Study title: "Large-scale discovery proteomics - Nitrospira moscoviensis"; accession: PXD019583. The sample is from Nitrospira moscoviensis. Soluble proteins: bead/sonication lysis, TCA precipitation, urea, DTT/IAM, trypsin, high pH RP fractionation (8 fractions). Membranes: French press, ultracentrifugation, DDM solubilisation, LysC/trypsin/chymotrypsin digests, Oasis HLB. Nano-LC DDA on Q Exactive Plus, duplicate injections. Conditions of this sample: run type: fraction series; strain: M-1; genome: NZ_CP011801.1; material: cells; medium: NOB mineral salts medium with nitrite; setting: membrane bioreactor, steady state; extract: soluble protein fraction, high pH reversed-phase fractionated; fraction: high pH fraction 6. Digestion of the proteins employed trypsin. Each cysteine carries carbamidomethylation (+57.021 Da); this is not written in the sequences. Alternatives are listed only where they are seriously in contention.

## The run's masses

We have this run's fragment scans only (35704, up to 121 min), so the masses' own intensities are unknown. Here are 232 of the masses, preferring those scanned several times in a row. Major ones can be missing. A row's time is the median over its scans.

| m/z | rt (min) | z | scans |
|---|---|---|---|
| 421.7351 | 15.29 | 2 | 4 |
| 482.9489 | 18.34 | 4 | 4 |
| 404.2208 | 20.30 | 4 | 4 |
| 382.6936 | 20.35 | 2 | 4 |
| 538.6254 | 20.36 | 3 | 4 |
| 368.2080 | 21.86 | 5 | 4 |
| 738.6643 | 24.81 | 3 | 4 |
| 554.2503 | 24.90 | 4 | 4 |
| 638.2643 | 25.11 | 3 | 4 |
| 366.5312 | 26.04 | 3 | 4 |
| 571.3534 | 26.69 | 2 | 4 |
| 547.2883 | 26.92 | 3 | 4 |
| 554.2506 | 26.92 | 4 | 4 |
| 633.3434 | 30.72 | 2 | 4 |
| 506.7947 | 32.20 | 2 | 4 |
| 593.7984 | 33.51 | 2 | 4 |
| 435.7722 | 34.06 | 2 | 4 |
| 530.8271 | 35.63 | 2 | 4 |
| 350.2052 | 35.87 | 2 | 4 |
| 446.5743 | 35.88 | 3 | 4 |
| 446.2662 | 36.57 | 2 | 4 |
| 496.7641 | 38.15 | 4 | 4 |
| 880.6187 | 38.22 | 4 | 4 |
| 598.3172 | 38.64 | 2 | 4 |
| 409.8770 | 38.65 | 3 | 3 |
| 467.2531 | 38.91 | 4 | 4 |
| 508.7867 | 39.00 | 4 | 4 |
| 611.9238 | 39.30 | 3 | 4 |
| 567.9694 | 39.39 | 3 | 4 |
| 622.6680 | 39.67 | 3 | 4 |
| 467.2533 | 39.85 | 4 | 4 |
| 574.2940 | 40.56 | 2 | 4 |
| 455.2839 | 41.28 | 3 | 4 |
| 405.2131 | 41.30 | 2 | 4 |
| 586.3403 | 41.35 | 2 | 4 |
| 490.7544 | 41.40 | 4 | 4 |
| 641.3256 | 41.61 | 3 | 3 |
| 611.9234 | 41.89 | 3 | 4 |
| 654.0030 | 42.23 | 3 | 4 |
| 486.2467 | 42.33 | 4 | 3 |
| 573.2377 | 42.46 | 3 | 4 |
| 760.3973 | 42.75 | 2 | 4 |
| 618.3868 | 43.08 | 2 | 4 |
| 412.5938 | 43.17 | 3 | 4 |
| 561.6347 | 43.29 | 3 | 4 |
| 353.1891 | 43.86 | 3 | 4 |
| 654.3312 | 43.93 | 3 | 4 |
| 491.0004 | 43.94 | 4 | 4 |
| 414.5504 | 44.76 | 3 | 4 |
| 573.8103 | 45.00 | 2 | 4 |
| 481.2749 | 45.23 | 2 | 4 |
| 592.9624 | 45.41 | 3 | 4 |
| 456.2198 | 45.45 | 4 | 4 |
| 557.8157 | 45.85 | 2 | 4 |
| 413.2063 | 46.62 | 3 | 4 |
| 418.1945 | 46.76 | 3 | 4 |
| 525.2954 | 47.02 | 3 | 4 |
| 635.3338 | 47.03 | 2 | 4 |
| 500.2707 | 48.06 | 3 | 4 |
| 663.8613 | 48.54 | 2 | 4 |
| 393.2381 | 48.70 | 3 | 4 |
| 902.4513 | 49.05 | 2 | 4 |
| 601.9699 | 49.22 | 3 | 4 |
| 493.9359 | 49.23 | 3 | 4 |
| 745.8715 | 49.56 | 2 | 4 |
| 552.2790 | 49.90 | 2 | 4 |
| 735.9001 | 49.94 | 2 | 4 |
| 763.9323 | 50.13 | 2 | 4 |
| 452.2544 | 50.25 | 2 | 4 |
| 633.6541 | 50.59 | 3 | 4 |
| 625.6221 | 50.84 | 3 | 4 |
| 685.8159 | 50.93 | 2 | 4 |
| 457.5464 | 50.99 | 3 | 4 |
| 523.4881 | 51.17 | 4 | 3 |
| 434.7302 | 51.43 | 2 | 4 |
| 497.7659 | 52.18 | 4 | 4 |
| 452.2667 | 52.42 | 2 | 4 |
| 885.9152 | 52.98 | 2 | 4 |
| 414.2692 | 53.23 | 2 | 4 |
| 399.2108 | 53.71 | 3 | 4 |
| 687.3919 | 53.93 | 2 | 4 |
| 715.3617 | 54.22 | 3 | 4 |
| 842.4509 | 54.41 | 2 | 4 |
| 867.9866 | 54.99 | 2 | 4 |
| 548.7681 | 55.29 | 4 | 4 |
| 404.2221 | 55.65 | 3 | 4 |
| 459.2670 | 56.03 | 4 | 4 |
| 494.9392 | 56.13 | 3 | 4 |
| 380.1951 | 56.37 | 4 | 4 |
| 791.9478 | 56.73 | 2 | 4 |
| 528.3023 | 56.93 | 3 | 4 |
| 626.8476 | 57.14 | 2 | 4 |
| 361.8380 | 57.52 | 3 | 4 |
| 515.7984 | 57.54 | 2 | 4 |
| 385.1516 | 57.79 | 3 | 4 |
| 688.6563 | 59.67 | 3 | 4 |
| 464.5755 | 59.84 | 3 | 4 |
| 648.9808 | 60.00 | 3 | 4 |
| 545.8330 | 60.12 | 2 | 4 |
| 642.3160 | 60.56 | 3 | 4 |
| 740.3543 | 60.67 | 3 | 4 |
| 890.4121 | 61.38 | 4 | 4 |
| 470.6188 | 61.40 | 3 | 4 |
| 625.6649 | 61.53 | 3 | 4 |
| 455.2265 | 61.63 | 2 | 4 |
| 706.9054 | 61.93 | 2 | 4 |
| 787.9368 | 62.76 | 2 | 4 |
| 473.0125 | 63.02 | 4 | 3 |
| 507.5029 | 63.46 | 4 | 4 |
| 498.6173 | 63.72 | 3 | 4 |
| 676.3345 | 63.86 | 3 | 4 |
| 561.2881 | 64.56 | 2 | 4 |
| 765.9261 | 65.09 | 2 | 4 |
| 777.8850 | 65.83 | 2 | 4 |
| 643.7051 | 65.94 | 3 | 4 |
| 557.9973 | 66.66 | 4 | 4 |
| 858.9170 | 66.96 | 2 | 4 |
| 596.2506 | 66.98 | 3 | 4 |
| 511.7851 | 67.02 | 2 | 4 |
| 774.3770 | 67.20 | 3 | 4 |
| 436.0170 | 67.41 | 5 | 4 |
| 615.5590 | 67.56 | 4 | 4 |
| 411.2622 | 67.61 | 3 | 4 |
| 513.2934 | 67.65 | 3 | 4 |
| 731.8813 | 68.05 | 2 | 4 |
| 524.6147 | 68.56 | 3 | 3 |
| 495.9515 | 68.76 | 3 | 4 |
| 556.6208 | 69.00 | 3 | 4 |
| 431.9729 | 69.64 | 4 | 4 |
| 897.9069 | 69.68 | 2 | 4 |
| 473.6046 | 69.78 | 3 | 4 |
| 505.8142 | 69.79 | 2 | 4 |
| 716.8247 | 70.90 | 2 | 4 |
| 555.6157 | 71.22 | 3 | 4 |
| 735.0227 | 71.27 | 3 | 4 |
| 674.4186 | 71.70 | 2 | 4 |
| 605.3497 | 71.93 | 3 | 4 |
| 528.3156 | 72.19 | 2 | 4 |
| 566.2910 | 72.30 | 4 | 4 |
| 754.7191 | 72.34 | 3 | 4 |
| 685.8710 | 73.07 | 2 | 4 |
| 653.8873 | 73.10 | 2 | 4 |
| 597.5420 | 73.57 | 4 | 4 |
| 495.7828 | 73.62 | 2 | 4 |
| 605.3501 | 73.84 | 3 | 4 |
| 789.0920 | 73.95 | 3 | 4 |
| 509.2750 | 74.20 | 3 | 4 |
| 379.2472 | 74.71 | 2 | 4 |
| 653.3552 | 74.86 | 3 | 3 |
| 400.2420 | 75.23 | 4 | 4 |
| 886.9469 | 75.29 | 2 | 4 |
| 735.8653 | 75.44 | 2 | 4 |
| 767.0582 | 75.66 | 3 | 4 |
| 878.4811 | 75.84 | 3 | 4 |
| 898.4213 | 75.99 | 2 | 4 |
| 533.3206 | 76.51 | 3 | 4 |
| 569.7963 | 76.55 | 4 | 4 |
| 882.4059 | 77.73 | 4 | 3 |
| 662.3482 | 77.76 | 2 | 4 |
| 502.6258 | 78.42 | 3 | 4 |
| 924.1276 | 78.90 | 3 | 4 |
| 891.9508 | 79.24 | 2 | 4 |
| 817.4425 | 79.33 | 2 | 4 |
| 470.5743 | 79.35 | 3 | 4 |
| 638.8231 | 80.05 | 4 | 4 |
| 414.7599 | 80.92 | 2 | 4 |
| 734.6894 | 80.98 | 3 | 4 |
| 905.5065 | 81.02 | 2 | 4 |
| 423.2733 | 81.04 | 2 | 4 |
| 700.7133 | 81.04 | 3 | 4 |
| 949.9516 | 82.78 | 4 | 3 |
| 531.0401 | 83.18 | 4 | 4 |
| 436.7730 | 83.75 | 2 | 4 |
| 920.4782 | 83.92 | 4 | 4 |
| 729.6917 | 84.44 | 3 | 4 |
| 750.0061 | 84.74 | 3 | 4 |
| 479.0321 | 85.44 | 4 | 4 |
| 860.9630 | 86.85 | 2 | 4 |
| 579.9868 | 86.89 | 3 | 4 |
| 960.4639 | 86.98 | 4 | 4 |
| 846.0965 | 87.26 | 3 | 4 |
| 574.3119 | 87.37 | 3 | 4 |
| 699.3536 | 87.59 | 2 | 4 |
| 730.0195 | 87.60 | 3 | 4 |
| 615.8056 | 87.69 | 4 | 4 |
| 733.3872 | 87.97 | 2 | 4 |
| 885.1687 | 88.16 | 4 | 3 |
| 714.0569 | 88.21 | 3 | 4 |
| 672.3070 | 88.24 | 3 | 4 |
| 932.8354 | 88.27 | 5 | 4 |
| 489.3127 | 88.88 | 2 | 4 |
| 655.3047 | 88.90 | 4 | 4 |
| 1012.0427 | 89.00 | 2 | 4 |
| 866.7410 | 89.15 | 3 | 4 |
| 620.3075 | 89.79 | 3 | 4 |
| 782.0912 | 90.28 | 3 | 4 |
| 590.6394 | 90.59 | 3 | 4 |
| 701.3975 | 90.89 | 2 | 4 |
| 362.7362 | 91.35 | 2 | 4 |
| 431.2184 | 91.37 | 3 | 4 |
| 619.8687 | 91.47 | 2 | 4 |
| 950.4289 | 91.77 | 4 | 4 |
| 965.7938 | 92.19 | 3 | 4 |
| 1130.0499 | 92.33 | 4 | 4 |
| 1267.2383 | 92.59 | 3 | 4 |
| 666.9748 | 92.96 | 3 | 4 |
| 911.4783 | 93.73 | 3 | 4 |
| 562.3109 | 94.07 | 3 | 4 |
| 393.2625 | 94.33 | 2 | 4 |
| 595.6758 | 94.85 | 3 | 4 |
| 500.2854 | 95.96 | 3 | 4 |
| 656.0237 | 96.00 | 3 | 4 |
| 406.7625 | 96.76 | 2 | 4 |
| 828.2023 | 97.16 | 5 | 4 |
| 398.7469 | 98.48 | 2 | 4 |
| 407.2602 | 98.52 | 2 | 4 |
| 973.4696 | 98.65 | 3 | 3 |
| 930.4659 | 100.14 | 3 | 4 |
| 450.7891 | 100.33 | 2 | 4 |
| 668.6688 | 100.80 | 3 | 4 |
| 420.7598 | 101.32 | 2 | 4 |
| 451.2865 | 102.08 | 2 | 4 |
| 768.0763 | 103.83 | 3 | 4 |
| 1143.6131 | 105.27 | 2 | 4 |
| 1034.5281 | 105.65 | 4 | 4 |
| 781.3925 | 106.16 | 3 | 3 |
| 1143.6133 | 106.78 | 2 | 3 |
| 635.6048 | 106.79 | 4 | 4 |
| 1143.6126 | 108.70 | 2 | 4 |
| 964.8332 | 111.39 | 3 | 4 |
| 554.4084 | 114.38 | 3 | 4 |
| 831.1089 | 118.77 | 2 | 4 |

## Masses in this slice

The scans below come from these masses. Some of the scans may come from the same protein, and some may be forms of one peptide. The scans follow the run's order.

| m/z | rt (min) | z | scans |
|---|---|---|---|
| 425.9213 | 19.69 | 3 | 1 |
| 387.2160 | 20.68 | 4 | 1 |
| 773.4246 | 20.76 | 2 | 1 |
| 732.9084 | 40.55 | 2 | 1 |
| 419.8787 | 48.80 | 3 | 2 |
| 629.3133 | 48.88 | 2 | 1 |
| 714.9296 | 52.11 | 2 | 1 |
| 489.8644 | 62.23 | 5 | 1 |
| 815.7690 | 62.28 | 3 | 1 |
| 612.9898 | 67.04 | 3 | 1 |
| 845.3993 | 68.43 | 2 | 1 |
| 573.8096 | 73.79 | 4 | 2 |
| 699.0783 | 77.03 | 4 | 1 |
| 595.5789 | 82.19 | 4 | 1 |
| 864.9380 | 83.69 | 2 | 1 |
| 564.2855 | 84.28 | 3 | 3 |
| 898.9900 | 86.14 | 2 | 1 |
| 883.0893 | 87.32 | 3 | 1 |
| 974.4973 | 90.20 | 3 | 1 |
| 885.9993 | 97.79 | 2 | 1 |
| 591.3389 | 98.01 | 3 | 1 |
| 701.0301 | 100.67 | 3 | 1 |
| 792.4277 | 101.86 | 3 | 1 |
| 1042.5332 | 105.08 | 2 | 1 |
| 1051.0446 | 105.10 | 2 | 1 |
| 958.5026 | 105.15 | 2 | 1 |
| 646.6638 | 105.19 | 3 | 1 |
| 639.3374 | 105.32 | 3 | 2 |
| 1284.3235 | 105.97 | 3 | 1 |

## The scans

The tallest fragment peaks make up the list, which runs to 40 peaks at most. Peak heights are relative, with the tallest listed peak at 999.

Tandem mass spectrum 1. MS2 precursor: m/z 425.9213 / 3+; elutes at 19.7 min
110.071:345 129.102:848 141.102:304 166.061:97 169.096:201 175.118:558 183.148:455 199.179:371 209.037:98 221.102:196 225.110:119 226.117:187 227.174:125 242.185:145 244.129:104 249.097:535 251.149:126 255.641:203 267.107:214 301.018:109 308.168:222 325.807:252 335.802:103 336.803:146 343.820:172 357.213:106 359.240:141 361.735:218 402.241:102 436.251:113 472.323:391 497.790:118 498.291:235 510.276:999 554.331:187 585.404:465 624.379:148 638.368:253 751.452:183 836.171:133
Call: APIGSVLKPTHR (prob. 99%)
Fragment matches: immonium H 110.07 | a2 141.10 | b2 169.10 | y1 175.12 | int. GSV-18 226.12 | int. GSV 244.13 | y4^2+ 255.64 | int. IGSV 357.21 | y11^3+ 402.24 | y9^2+ 497.79 | y4 510.28 | y10^2+ 554.33 | y5 638.37 | y6 751.45

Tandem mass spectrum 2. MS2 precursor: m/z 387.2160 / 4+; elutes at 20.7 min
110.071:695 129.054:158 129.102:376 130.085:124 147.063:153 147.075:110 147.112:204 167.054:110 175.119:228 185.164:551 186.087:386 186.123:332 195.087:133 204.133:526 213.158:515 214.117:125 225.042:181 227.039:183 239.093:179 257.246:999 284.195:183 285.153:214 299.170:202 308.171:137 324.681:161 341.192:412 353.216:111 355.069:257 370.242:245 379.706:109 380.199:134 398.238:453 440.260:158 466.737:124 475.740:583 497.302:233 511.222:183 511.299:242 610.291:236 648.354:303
Call: VLANVVSSQHAVHGK (prob. 99%)
Fragment matches: immonium H 110.07 | y1-18 129.10 | y1-17 130.09 | y1 147.11 | a2 185.16 | int. AN 186.09 | y2-18 186.12 | int. HG 195.09 | y2 204.13 | b2 213.16 | int. NV 214.12 | b3 284.20 | int. ANV 285.15 | int. LAN 299.17 | int. HAV 308.17 | y6^2+ 324.68 | y3 341.19 | a4 370.24 | y7-17^2+ 380.20 | b4 398.24 | y4 440.26 | y9-18^2+ 466.74 | y9^2+ 475.74 | b5 497.30 | y5 511.30 | y6 648.35

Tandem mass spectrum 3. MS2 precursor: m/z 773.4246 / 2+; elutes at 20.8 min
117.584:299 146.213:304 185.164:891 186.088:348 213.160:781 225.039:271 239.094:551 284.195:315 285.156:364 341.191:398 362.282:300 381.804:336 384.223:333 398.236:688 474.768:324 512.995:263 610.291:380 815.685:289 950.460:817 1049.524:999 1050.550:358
The same neutral mass as scan 2, at another charge and at about the same time. Recurring here: that scan's b2, b3, b4 and y3.
Call: VLANVVSSQHAVHGK (prob. 90%)
Fragment matches: a2 185.16 | b2 213.16 | b3 284.20 | int. ANV 285.16 | y3 341.19 | int. ANVV 384.22 | b4 398.24

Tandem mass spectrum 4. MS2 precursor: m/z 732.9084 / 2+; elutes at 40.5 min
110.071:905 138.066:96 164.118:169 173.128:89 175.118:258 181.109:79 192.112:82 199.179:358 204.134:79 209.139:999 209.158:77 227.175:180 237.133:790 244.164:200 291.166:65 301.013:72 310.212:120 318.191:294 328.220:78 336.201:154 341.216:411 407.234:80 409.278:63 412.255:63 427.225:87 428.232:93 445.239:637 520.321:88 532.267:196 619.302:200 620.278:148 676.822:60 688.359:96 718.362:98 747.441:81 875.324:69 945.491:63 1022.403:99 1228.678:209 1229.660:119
Call: HVVALNLVSSPGSGK (prob. 99%)
Fragment matches: immonium H 110.07 | y2 204.13 | a2 209.14 | b2 237.13 | y3 291.17 | b3-18 318.19 | b3 336.20 | int. LNL 341.22 | b4 407.23 | int. ALNL 412.26 | y5-18 427.23 | y5 445.24 | b5 520.32 | y6 532.27 | y7 619.30 | y8 718.36 | b7 747.44 | y10 945.49 | y13 1228.68

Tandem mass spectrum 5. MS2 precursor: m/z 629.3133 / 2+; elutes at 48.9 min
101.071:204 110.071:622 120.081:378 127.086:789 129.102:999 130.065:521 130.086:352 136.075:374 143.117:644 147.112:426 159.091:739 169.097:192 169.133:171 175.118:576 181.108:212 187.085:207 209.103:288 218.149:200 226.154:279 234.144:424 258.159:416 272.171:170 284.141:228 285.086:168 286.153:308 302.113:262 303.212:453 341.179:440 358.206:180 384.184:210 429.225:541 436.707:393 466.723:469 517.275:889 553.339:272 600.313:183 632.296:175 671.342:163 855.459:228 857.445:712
Call: VWDPKDPWSK (prob. 99%)
Fragment matches: y1-18 129.10 | y1-17 130.09 | y1 147.11 | immonium W 159.09 | y2 234.14 | a2 258.16 | b2 286.15 | int. DPK 341.18 | y7^2+ 429.23 | y4 517.28 | y5 632.30 | y7 857.45

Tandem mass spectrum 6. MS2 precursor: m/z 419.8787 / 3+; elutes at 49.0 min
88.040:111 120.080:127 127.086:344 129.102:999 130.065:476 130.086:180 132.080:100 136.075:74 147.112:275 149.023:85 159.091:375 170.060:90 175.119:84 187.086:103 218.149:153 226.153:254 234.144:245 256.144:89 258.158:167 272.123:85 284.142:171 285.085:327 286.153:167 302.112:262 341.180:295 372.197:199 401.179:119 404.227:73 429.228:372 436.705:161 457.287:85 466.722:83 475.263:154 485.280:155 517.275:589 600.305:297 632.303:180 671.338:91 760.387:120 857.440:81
The same neutral mass as scan 5, at another charge and at about the same time. The peaks in common include that scan's b2, y1, y2, y4, y5, y7 and y7^2+.
Call: VWDPKDPWSK (prob. 99%)
Fragment matches: immonium D 88.04 | y1-18 129.10 | y1-17 130.09 | y1 147.11 | immonium W 159.09 | y2 234.14 | a2 258.16 | b2 286.15 | int. DPK 341.18 | b3 401.18 | y7^2+ 429.23 | y4 517.28 | y5 632.30 | y6 760.39 | y7 857.44

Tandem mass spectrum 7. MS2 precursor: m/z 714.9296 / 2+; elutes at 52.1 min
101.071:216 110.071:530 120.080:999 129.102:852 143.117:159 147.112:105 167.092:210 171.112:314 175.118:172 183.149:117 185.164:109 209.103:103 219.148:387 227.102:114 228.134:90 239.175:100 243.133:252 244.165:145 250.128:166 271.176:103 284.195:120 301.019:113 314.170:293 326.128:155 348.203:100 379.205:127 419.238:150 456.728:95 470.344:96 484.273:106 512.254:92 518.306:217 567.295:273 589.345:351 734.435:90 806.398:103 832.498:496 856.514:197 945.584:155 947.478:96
Call: AVIEAIPLHAVAPK (prob. 90%)
Fragment matches: immonium H 110.07 | y1-18 129.10 | a2 143.12 | y1 147.11 | b2 171.11 | y2 244.17 | b3 284.20 | int. IEA 314.17 | int. PLH 348.20 | int. HAVA 379.21 | int. PLHA 419.24 | b5 484.27 | int. PLHAV 518.31 | int. PLHAVA 589.35 | y8 832.50 | y9 945.58

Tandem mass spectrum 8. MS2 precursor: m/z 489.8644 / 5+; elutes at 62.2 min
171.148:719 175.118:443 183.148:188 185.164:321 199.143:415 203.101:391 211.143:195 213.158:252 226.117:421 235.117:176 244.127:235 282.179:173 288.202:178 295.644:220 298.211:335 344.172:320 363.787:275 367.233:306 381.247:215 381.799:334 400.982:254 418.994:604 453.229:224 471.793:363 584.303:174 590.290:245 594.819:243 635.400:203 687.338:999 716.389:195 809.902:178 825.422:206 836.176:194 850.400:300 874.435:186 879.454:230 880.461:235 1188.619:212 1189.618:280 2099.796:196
Call: VVVLSVTEGEDKPLKYPHMFR selected as M+1 (prob. 90%)
Fragment matches: a2 171.15 | y1 175.12 | int. PL-28 183.15 | int. VL-28 185.16 | b2 199.14 | int. PL 211.14 | int. VL 213.16 | int. PH 235.12 | int. DK 244.13 | y4^2+ 295.64 | b3 298.21 | y5^2+ 344.17 | y3 453.23 | y4 590.29 | y9^2+ 594.82 | y5 687.34 | y11^2+ 716.39 | y6 850.40 | y9 1188.62 | y9 iso1 1189.62

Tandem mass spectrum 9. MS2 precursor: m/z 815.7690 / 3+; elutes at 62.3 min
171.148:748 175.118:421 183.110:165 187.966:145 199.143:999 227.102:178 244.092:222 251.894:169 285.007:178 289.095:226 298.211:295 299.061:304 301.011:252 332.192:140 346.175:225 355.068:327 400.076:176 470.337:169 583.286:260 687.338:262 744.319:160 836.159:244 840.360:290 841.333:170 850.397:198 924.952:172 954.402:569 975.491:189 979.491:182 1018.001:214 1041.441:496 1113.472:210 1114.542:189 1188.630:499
Call: VVVLSVTEGEDKPLKYPHMFR selected as M+1 (prob. 90%)
Fragment matches: a2 171.15 | y1 175.12 | b2 199.14 | b3 298.21 | y5 687.34 | y6 850.40 | y9 1188.63

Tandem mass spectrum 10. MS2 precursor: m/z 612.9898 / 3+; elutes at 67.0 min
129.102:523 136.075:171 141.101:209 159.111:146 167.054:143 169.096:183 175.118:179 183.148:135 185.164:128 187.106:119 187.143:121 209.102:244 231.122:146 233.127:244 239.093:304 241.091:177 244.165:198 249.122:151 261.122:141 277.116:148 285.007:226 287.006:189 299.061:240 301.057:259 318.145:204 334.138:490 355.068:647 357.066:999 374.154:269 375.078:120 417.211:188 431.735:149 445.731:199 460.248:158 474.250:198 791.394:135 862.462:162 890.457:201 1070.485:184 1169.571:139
Call: ITDPLKVYQNFQSQR (prob. 60%)
Fragment matches: immonium Y 136.08 | y1 175.12 | a2 187.14 | y8 1070.49 | y9 1169.57

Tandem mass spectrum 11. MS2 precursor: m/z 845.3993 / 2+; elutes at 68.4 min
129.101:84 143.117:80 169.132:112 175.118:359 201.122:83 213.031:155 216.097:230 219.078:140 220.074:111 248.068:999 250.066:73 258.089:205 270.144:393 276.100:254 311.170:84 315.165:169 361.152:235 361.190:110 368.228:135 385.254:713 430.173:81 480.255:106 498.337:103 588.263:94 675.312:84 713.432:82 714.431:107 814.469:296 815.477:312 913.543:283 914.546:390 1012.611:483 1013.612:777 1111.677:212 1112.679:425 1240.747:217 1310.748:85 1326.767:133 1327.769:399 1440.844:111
Call: no confident match
Part of the spectrum fits: SCISQVVVTNTIPLR [z=2] - y1 175.12 | b2 248.07 | b3 361.15 | y3 385.25 | y4 498.34 | b6 675.31 | y6 713.43 | y8 913.54 | y9 1012.61 | y10 1111.68 | y12 1326.77

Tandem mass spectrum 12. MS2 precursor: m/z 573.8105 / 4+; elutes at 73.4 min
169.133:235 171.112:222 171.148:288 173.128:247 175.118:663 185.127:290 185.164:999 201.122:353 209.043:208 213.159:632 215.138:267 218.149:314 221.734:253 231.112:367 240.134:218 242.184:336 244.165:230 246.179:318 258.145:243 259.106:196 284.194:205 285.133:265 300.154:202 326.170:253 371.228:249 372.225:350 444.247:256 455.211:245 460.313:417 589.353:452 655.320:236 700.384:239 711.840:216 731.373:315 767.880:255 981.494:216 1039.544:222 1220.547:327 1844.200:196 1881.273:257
Call: IKESASYLFHVADIQETIVK selected as M+1 (prob. 90%)
Fragment matches: b2 242.18 | y2 246.18 | b6-17^2+ 300.15 | b3 371.23 | y4 460.31 | y5 589.35 | y12^2+ 700.38 | b13^2+ 731.37 | b9 1039.54

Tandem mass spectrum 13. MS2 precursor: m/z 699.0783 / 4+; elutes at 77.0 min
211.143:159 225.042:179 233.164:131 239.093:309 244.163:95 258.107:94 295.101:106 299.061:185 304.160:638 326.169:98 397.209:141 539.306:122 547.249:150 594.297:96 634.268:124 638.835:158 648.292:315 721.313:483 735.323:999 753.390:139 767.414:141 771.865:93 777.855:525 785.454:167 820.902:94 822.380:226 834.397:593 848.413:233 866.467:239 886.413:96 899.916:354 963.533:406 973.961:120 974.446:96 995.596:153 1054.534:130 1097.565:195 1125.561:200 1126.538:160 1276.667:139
Call: GVEQAHSCFGRPDIIMFISTQDER (prob. 90%)
Fragment matches: int. EQ 258.11 | y2 304.16 | int. PDI 326.17 | y4 547.25 | y5 648.29 | b13^2+ 721.31 | y6 735.32 | b14^2+ 777.86 | b15^2+ 834.40 | y7 848.41 | b16^2+ 899.92

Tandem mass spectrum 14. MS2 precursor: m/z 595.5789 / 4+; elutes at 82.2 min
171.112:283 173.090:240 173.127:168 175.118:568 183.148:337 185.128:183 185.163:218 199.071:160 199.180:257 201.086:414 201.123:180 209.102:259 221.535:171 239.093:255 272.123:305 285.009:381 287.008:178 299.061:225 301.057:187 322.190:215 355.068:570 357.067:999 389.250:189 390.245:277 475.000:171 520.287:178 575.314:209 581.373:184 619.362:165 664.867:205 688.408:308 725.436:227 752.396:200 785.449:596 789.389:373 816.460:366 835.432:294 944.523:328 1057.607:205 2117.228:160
Call: AHITTIDTVVAEALQQAQVSKR (prob. 90%)
Fragment matches: y1 175.12 | b2 209.10 | int. AEA 272.12 | b3 322.19 | y3 390.25 | y12^2+ 664.87 | y6 688.41 | b7 752.40 | y7 816.46 | b8-18 835.43 | y8 944.52 | y9 1057.61

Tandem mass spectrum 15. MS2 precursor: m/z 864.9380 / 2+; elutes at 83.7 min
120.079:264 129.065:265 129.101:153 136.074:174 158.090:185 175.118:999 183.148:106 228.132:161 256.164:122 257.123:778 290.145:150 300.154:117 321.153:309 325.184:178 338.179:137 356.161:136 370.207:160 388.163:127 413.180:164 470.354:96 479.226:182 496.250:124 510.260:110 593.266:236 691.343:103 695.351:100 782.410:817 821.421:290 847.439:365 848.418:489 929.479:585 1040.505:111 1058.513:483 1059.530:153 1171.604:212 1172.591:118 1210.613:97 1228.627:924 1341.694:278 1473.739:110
Call: GAQMLGLEFPGGPAIDR (prob. 99%)
Fragment matches: immonium F 120.08 | b2 129.07 | y1-17 158.09 | y1 175.12 | b3 257.12 | y2 290.15 | int. GLE 300.15 | b4 388.16 | y8 782.41 | y9 929.48 | y10-18 1040.51 | y10 1058.51 | y11 1171.60 | y12-18 1210.61 | y12 1228.63

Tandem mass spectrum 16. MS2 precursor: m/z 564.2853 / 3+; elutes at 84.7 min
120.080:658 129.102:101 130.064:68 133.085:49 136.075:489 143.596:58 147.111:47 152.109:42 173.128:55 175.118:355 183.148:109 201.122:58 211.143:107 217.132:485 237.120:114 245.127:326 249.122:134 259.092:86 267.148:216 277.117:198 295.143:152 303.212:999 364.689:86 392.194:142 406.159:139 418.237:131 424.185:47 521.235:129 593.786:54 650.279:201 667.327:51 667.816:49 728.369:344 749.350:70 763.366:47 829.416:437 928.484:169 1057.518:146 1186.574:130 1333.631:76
Call: IPFFEEVTYFDKR (prob. 99%)
Fragment matches: immonium F 120.08 | immonium Y 136.08 | y2-17^2+ 143.60 | y2^2+ 152.11 | int. VT-28 173.13 | y1 175.12 | a2 183.15 | int. VT 201.12 | b2 211.14 | int. PF-28 217.13 | int. PF 245.13 | int. FE-28 249.12 | int. EE 259.09 | int. FF-28 267.15 | int. FE 277.12 | int. FF 295.14 | y2 303.21 | y5^2+ 364.69 | int. PFF 392.19 | int. FEE 406.16 | y3 418.24 | int. FFE 424.19 | int. PFFE 521.24 | y9^2+ 593.79 | int. PFFEE 650.28 | y10^2+ 667.33 | y5 728.37 | int. PFFEEV 749.35 | b6 763.37 | y6 829.42 | y7 928.48 | y8 1057.52 | y9 1186.57 | y10 1333.63

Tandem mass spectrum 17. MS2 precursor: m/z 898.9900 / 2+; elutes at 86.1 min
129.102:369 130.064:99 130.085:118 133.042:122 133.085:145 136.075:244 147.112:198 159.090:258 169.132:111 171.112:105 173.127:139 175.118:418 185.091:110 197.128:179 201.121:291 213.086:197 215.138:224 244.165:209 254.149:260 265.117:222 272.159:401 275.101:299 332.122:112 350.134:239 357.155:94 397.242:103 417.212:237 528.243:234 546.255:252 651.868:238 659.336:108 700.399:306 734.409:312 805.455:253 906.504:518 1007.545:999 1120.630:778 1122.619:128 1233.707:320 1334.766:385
Call: EYGLTLITTAPTVVYR (prob. 99%)
Fragment matches: immonium Y 136.08 | int. GL 171.11 | int. TV-28 173.13 | y1 175.12 | int. LT-18 197.13 | int. TV 201.12 | int. LT 215.14 | int. GLT-18 254.15 | a2 265.12 | int. GLT 272.16 | b2-18 275.10 | b3-18 332.12 | b3 350.13 | int. PTVV 397.24 | b5-18 546.26 | b6-18 659.34 | y6 734.41 | y7 805.46 | y8 906.50 | y9 1007.55 | y10 1120.63 | y11 1233.71 | y12 1334.77

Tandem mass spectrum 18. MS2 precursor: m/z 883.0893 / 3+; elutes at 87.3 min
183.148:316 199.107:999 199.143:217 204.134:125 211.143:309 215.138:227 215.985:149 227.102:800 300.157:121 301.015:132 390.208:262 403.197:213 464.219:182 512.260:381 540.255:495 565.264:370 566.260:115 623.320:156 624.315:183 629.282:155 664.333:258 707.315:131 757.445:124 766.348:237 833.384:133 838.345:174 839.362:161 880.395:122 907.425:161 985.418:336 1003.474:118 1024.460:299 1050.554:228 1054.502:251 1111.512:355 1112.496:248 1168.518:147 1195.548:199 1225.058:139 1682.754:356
Call: VVPEPAYAHPLESSDFGWVTGMEK selected as M+1 (prob. 90%)
Fragment matches: b2 199.14 | int. PAYA 403.20 | y4 464.22 | int. PAYAH 540.26 | y5 565.26 | y6 664.33 | y7-17 833.38 | y8 907.43 | y9 1054.50 | y20^2+ 1111.51 | y15 1682.75

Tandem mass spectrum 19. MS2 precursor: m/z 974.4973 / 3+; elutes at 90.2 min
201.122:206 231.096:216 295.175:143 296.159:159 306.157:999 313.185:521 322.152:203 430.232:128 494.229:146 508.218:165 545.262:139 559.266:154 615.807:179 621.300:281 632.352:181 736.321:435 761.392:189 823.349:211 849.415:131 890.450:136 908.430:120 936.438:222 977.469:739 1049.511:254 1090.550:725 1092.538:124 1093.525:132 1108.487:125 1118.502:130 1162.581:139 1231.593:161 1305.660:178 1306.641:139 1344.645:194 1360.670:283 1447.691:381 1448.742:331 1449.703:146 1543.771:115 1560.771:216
Call: QAIPNGCHTGVLLISGNVLSEEVQMVR (prob. 90%)
Fragment matches: int. IS 201.12 | b3-18 295.18 | b3-17 296.16 | b3 313.19 | b11-18^2+ 559.27 | b12-18^2+ 615.81 | y5 632.35 | y6 761.39 | y8 977.47 | y9 1090.55 | b11-17 1118.50 | y21-17^2+ 1162.58 | b12-17 1231.59 | y12 1360.67 | y14-17 1543.77

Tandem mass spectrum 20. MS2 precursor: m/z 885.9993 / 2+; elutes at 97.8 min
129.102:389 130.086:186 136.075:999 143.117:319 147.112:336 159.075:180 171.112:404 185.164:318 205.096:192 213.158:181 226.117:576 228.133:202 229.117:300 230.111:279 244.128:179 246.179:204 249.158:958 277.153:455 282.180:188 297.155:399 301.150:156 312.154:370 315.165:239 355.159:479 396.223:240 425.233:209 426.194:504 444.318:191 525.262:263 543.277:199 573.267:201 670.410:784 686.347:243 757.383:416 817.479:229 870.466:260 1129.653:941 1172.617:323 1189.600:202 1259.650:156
Call: AVGSVEVPQEAFLAILK (prob. 90%)
Fragment matches: y1-18 129.10 | y1-17 130.09 | a2 143.12 | y1 147.11 | b2 171.11 | int. VGS-18 226.12 | b3 228.13 | int. VGS 244.13 | b4-18 297.16 | b4 315.17 | int. PQE 355.16 | b5-18 396.22 | int. PQEA 426.19 | y4 444.32 | b6-18 525.26 | b6 543.28 | int. PQEAF 573.27 | int. PQEAFL 686.35 | y10 1129.65

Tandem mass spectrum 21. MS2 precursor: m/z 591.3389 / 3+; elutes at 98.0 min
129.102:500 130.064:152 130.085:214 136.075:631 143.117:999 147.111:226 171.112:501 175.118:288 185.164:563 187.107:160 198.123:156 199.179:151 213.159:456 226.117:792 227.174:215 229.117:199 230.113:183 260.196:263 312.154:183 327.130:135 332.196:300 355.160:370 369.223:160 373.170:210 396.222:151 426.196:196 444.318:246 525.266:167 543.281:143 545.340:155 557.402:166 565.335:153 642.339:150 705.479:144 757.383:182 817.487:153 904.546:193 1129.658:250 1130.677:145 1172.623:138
Call: AVGSVEVPQEAFLAILK selected as M+1 (prob. 99%)
Fragment matches: y1-18 129.10 | y1-17 130.09 | a2 143.12 | y1 147.11 | b2 171.11 | y2 260.20 | int. AFL 332.20 | int. PQE 355.16 | int. GSVE 373.17 | b5-18 396.22 | int. PQEA 426.20 | y4 444.32 | b6-18 525.27 | b6 543.28 | y5 557.40 | y10^2+ 565.34 | b7 642.34 | y8 904.55 | y10 1129.66

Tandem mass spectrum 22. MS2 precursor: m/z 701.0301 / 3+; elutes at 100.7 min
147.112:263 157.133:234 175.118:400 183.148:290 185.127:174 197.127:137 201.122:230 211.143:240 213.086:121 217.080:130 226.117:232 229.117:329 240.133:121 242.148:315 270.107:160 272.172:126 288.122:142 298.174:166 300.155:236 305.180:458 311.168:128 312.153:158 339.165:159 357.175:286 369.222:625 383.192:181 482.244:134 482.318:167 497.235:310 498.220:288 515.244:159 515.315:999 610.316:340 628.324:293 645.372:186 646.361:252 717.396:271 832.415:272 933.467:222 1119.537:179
Call: QSIADILQLDATDAMPISAK (prob. 99%)
Fragment matches: y1 147.11 | int. IA-28 157.13 | int. PI-28 183.15 | int. IA 185.13 | y2-17 201.12 | int. PI 211.14 | int. TD 217.08 | int. DI 229.12 | int. LQ 242.15 | int. PIS 298.17 | int. IAD 300.16 | y3 305.18 | b3-18 311.17 | b3-17 312.15 | int. QLD 357.18 | b4-17 383.19 | b5-18 497.24 | b5-17 498.22 | b5 515.24 | y5 515.32 | b6-18 610.32 | b6 628.32 | y6 646.36 | y7 717.40 | y8 832.42 | y9 933.47 | y11 1119.54

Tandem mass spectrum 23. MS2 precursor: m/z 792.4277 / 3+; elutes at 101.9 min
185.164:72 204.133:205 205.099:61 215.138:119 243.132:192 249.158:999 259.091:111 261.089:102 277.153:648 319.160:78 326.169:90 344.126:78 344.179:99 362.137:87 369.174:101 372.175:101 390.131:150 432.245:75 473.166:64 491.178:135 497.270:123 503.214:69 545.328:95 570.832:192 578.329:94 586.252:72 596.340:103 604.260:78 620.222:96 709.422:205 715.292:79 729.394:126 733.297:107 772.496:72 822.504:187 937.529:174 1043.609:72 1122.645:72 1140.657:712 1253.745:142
Call: IYIETMEEILPGVDKVILDGK (prob. 90%)
Fragment matches: y2 204.13 | int. IE-28 215.14 | int. IE 243.13 | a2 249.16 | int. EE 259.09 | int. ME 261.09 | b2 277.15 | y3 319.16 | int. IET-18 326.17 | int. ETM-18 344.13 | int. IET 344.18 | int. ETM 362.14 | int. PGVD 369.17 | int. EEI 372.18 | int. MEE 390.13 | y4 432.25 | int. ETME 491.18 | int. PGVDK 497.27 | int. MEEI 503.21 | y5 545.33 | y11^2+ 570.83 | int. PGVDKV 596.34 | y7 772.50 | y10 1043.61 | y11-18 1122.65 | y11 1140.66 | y12 1253.75

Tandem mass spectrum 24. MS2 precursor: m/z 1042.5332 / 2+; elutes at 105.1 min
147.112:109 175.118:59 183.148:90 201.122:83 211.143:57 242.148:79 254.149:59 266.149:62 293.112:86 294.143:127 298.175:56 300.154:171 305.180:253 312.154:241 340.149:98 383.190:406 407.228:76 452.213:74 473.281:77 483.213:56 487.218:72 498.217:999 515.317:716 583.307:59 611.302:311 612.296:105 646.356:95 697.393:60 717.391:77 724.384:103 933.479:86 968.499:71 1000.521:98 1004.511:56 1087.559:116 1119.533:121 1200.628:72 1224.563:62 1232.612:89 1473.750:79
Relative to scan 22, the neutral mass is about 17.02 Da lighter. Shared peaks include scan 22's y1, y3, y5, y6, y7 and y11. Moved by the same mass: scan 22's b5 to 498.22, b6 to 611.30.
Call: (-17.03)-QSIADILQLDATDAMPISAK (prob. 99%)
Fragment matches: y1 147.11 | int. PI-28 183.15 | y2-17 201.12 | int. PI 211.14 | int. LQ 242.15 | b3-18 294.14 | int. PIS 298.18 | int. IAD 300.15 | y3 305.18 | b3 312.15 | b4 383.19 | b5 498.22 | y5 515.32 | a6 583.31 | b6 611.30 | y6 646.36 | y7 717.39 | b7 724.38 | y10 1004.51 | y11 1119.53 | y12 1232.61 | y14 1473.75

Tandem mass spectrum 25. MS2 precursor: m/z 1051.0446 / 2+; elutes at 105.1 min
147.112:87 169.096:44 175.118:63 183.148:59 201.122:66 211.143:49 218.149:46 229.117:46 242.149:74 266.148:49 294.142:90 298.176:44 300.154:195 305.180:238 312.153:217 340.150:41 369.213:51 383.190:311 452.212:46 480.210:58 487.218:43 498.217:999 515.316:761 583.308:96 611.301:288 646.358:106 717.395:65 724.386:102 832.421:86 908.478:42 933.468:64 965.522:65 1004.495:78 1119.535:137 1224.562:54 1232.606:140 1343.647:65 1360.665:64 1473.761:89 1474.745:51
The same neutral mass as scan 22, at another charge, but 4 min later. Shared peaks include scan 22's y1, y3, y5, y6, y7, y8, y9 and y11.
Call: QSIADILQLDATDAMPISAK (prob. 99%)
Fragment matches: y1 147.11 | int. PI-28 183.15 | y2-17 201.12 | int. PI 211.14 | y2 218.15 | int. DI 229.12 | int. LQ 242.15 | int. PIS 298.18 | int. IAD 300.15 | y3 305.18 | b3-17 312.15 | int. PISA 369.21 | b4-17 383.19 | b5-17 498.22 | y5 515.32 | b6-17 611.30 | y6 646.36 | y7 717.40 | b7-17 724.39 | y8 832.42 | y9 933.47 | b9-17 965.52 | y10 1004.50 | y11 1119.54 | y12 1232.61 | y13-17 1343.65 | y13 1360.67 | y14 1473.76

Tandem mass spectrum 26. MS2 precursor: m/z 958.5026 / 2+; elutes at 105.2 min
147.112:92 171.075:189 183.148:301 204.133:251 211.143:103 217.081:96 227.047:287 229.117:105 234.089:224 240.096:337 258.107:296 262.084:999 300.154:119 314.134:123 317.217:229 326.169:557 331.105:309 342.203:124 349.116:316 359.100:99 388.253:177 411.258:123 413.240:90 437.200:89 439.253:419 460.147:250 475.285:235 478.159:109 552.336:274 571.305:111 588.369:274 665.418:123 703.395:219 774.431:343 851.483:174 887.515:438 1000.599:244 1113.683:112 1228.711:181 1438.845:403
Call: TCSEPIDLILADLSALGK (prob. 99%)
Fragment matches: y1 147.11 | int. PI-28 183.15 | y2 204.13 | int. PI 211.14 | int. SE 217.08 | int. ID 229.12 | a2 234.09 | b2 262.08 | int. LAD 300.15 | int. SEP 314.13 | y3 317.22 | int. PID 326.17 | b3-18 331.11 | int. IDL 342.20 | b3 349.12 | y4 388.25 | int. ILAD 413.24 | int. PIDL 439.25 | b4-18 460.15 | y5 475.29 | b4 478.16 | int. PIDLI 552.34 | y6 588.37 | int. PIDLIL 665.42 | y7 703.40 | y8 774.43 | y9 887.52 | y10 1000.60 | y11 1113.68 | y12 1228.71 | y14 1438.85

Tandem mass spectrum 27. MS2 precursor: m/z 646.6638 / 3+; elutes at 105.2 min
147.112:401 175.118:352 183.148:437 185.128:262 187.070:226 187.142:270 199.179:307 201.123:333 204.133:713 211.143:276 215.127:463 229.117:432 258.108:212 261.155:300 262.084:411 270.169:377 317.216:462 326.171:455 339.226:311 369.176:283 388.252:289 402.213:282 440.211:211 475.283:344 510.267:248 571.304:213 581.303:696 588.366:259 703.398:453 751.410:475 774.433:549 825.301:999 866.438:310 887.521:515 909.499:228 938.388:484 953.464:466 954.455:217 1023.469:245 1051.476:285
Relative to scan 26, the neutral mass is about 21.98 Da heavier. The peaks in common include that scan's y2, y3, y4, y5, y6, y7, y8 and y9.
Call: TCSEPIDLILADLSALGK and a sodium ion in place of a proton (+21.982 Da), position not fixed by the fragments (prob. 90%)
Fragment matches: y1 147.11 | int. PI-28 183.15 | int. LA 185.13 | int. AD 187.07 | int. LS 201.12 | y2 204.13 | int. PI 211.14 | int. DL 229.12 | b2 262.08 | y3 317.22 | y4 388.25 | y5 475.28 | y6 588.37 | y7 703.40 | y8 774.43 | b7 825.30 | y9 887.52 | b8 938.39 | a9 1023.47 | b9 1051.48

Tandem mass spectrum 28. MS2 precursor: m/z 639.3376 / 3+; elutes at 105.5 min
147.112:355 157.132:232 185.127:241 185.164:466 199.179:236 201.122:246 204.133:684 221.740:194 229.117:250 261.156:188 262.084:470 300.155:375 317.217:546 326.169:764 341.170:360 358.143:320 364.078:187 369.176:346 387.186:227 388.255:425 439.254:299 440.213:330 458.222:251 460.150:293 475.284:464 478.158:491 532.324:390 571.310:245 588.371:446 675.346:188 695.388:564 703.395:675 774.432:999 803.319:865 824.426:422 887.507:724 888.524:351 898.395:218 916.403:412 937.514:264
The same neutral mass as scan 26, in a different charge state and at about the same time. Shared peaks include that scan's y2, y3, y4, y5, y6, y7, y8 and y9.
Call: TCSEPIDLILADLSALGK (prob. 99%)
Fragment matches: y1 147.11 | int. LA-28 157.13 | int. LA 185.13 | int. LS 201.12 | y2 204.13 | int. ID 229.12 | b2 262.08 | int. LAD 300.16 | y3 317.22 | int. PID 326.17 | int. ADLS 387.19 | y4 388.26 | int. PIDL 439.25 | b4-18 460.15 | y5 475.28 | b4 478.16 | y6 588.37 | y7 703.40 | y8 774.43 | b7 803.32 | y9 887.51 | b8-18 898.40 | b8 916.40

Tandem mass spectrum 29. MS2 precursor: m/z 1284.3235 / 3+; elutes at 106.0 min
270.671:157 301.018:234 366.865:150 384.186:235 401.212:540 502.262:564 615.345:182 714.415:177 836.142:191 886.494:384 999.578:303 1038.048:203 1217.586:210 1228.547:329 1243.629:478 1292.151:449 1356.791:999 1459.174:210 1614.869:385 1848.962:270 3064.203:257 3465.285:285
Call: GDVLEIDNPAELPPPNSIESFEEPFILATVITPER selected as M+2 (prob. 85%)
Fragment matches: y3-17 384.19 | y3 401.21 | y4 502.26 | y5 615.35 | y6 714.42 | y8 886.49 | y9 999.58 | y22^2+ 1243.63 | y23^2+ 1292.15 | y12 1356.79 | y14 1614.87 | y16 1848.96

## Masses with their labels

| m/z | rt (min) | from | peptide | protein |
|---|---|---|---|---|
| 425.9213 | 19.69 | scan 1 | APIGSVLKPTHR | 6-phosphofructokinase (A0A0K2G961) |
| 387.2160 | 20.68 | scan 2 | VLANVVSSQHAVHGK | gcp |
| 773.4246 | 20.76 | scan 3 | VLANVVSSQHAVHGK | gcp |
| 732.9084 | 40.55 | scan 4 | HVVALNLVSSPGSGK | hypB |
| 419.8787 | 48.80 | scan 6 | VWDPKDPWSK | hflK |
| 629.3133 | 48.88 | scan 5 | VWDPKDPWSK | hflK |
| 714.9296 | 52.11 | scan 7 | AVIEAIPLHAVAPK | 6-phosphofructokinase (A0A0K2G961) |
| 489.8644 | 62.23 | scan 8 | VVVLSVTEGEDKPLKYPHMFR selected as M+1 | hypB |
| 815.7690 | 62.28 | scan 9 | VVVLSVTEGEDKPLKYPHMFR selected as M+1 | hypB |
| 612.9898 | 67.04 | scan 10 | ITDPLKVYQNFQSQR (uncertain) | hflC, if the peptide is right |
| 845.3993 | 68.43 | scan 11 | unlabelled | - |
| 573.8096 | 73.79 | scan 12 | IKESASYLFHVADIQETIVK selected as M+1 | hflK |
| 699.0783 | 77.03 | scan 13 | GVEQAHSCFGRPDIIMFISTQDER | Putative Regulator protein, AsnC family (A0A0K2GCH1) |
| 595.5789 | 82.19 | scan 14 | AHITTIDTVVAEALQQAQVSKR | gcp |
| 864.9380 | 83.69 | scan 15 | GAQMLGLEFPGGPAIDR | gcp |
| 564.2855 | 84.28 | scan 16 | IPFFEEVTYFDKR | hflC |
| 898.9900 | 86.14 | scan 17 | EYGLTLITTAPTVVYR | lepA |
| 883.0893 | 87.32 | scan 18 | VVPEPAYAHPLESSDFGWVTGMEK selected as M+1 | 6-phosphofructokinase (A0A0K2G961) |
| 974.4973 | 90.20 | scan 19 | QAIPNGCHTGVLLISGNVLSEEVQMVR | Response regulatory domain-containing protein (A0A0K2GH57) |
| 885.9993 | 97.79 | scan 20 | AVGSVEVPQEAFLAILK | lepA |
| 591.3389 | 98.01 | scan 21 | AVGSVEVPQEAFLAILK selected as M+1 | lepA |
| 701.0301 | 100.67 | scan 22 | QSIADILQLDATDAMPISAK | lepA |
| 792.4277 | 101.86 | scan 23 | IYIETMEEILPGVDKVILDGK | hflK |
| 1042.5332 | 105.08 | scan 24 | (-17.03)-QSIADILQLDATDAMPISAK | lepA |
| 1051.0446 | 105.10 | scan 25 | QSIADILQLDATDAMPISAK | lepA |
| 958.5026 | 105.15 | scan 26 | TCSEPIDLILADLSALGK | Response regulatory domain-containing protein (A0A0K2GH57) |
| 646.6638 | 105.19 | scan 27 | TCSEPIDLILADLSALGK with a sodium ion in place of a proton (+21.982 Da); the site is not settled | Response regulatory domain-containing protein (A0A0K2GH57) |
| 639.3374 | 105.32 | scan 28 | TCSEPIDLILADLSALGK | Response regulatory domain-containing protein (A0A0K2GH57) |
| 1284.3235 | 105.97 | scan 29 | GDVLEIDNPAELPPPNSIESFEEPFILATVITPER selected as M+2 | lepA |

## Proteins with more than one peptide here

- Scans 1, 7 and 18: 3 peptides of 6-phosphofructokinase (NITMOv2_1057, A0A0K2G961). These scans cover residues 111-122, 257-280 and 743-756 of its 776 residues.
- Scans 2, 3, 14 and 15: 3 peptides of tRNA N6-adenosine threonylcarbamoyltransferase (gcp, A0A0K2GC22). These scans cover residues 36-50, 62-83 and 181-197 of its 362 residues.
- Scans 4, 8 and 9: 2 peptides of Hydrogenase nickel incorporation protein (hypB, A0A088ND36). These scans cover residues 64-78 and 171-191 of its 258 residues.
- Scans 5, 6, 12 and 23: 3 peptides of Protein HflK (hflK, A0A0K2GI56). These scans cover residues 2-11, 137-156 and 296-316 of its 343 residues.
- Scans 17, 20, 21, 22, 24, 25 and 29: 4 peptides of Elongation factor 4 (lepA, A0A0K2GGF0). These scans cover residues 146-165, 359-374, 380-414 and 579-595 of its 599 residues.
- Scans 19, 26, 27 and 28: 2 peptides of Response regulatory domain-containing protein (NITMOv2_3912, A0A0K2GH57). These scans cover residues 65-82 and 90-116 of its 152 residues.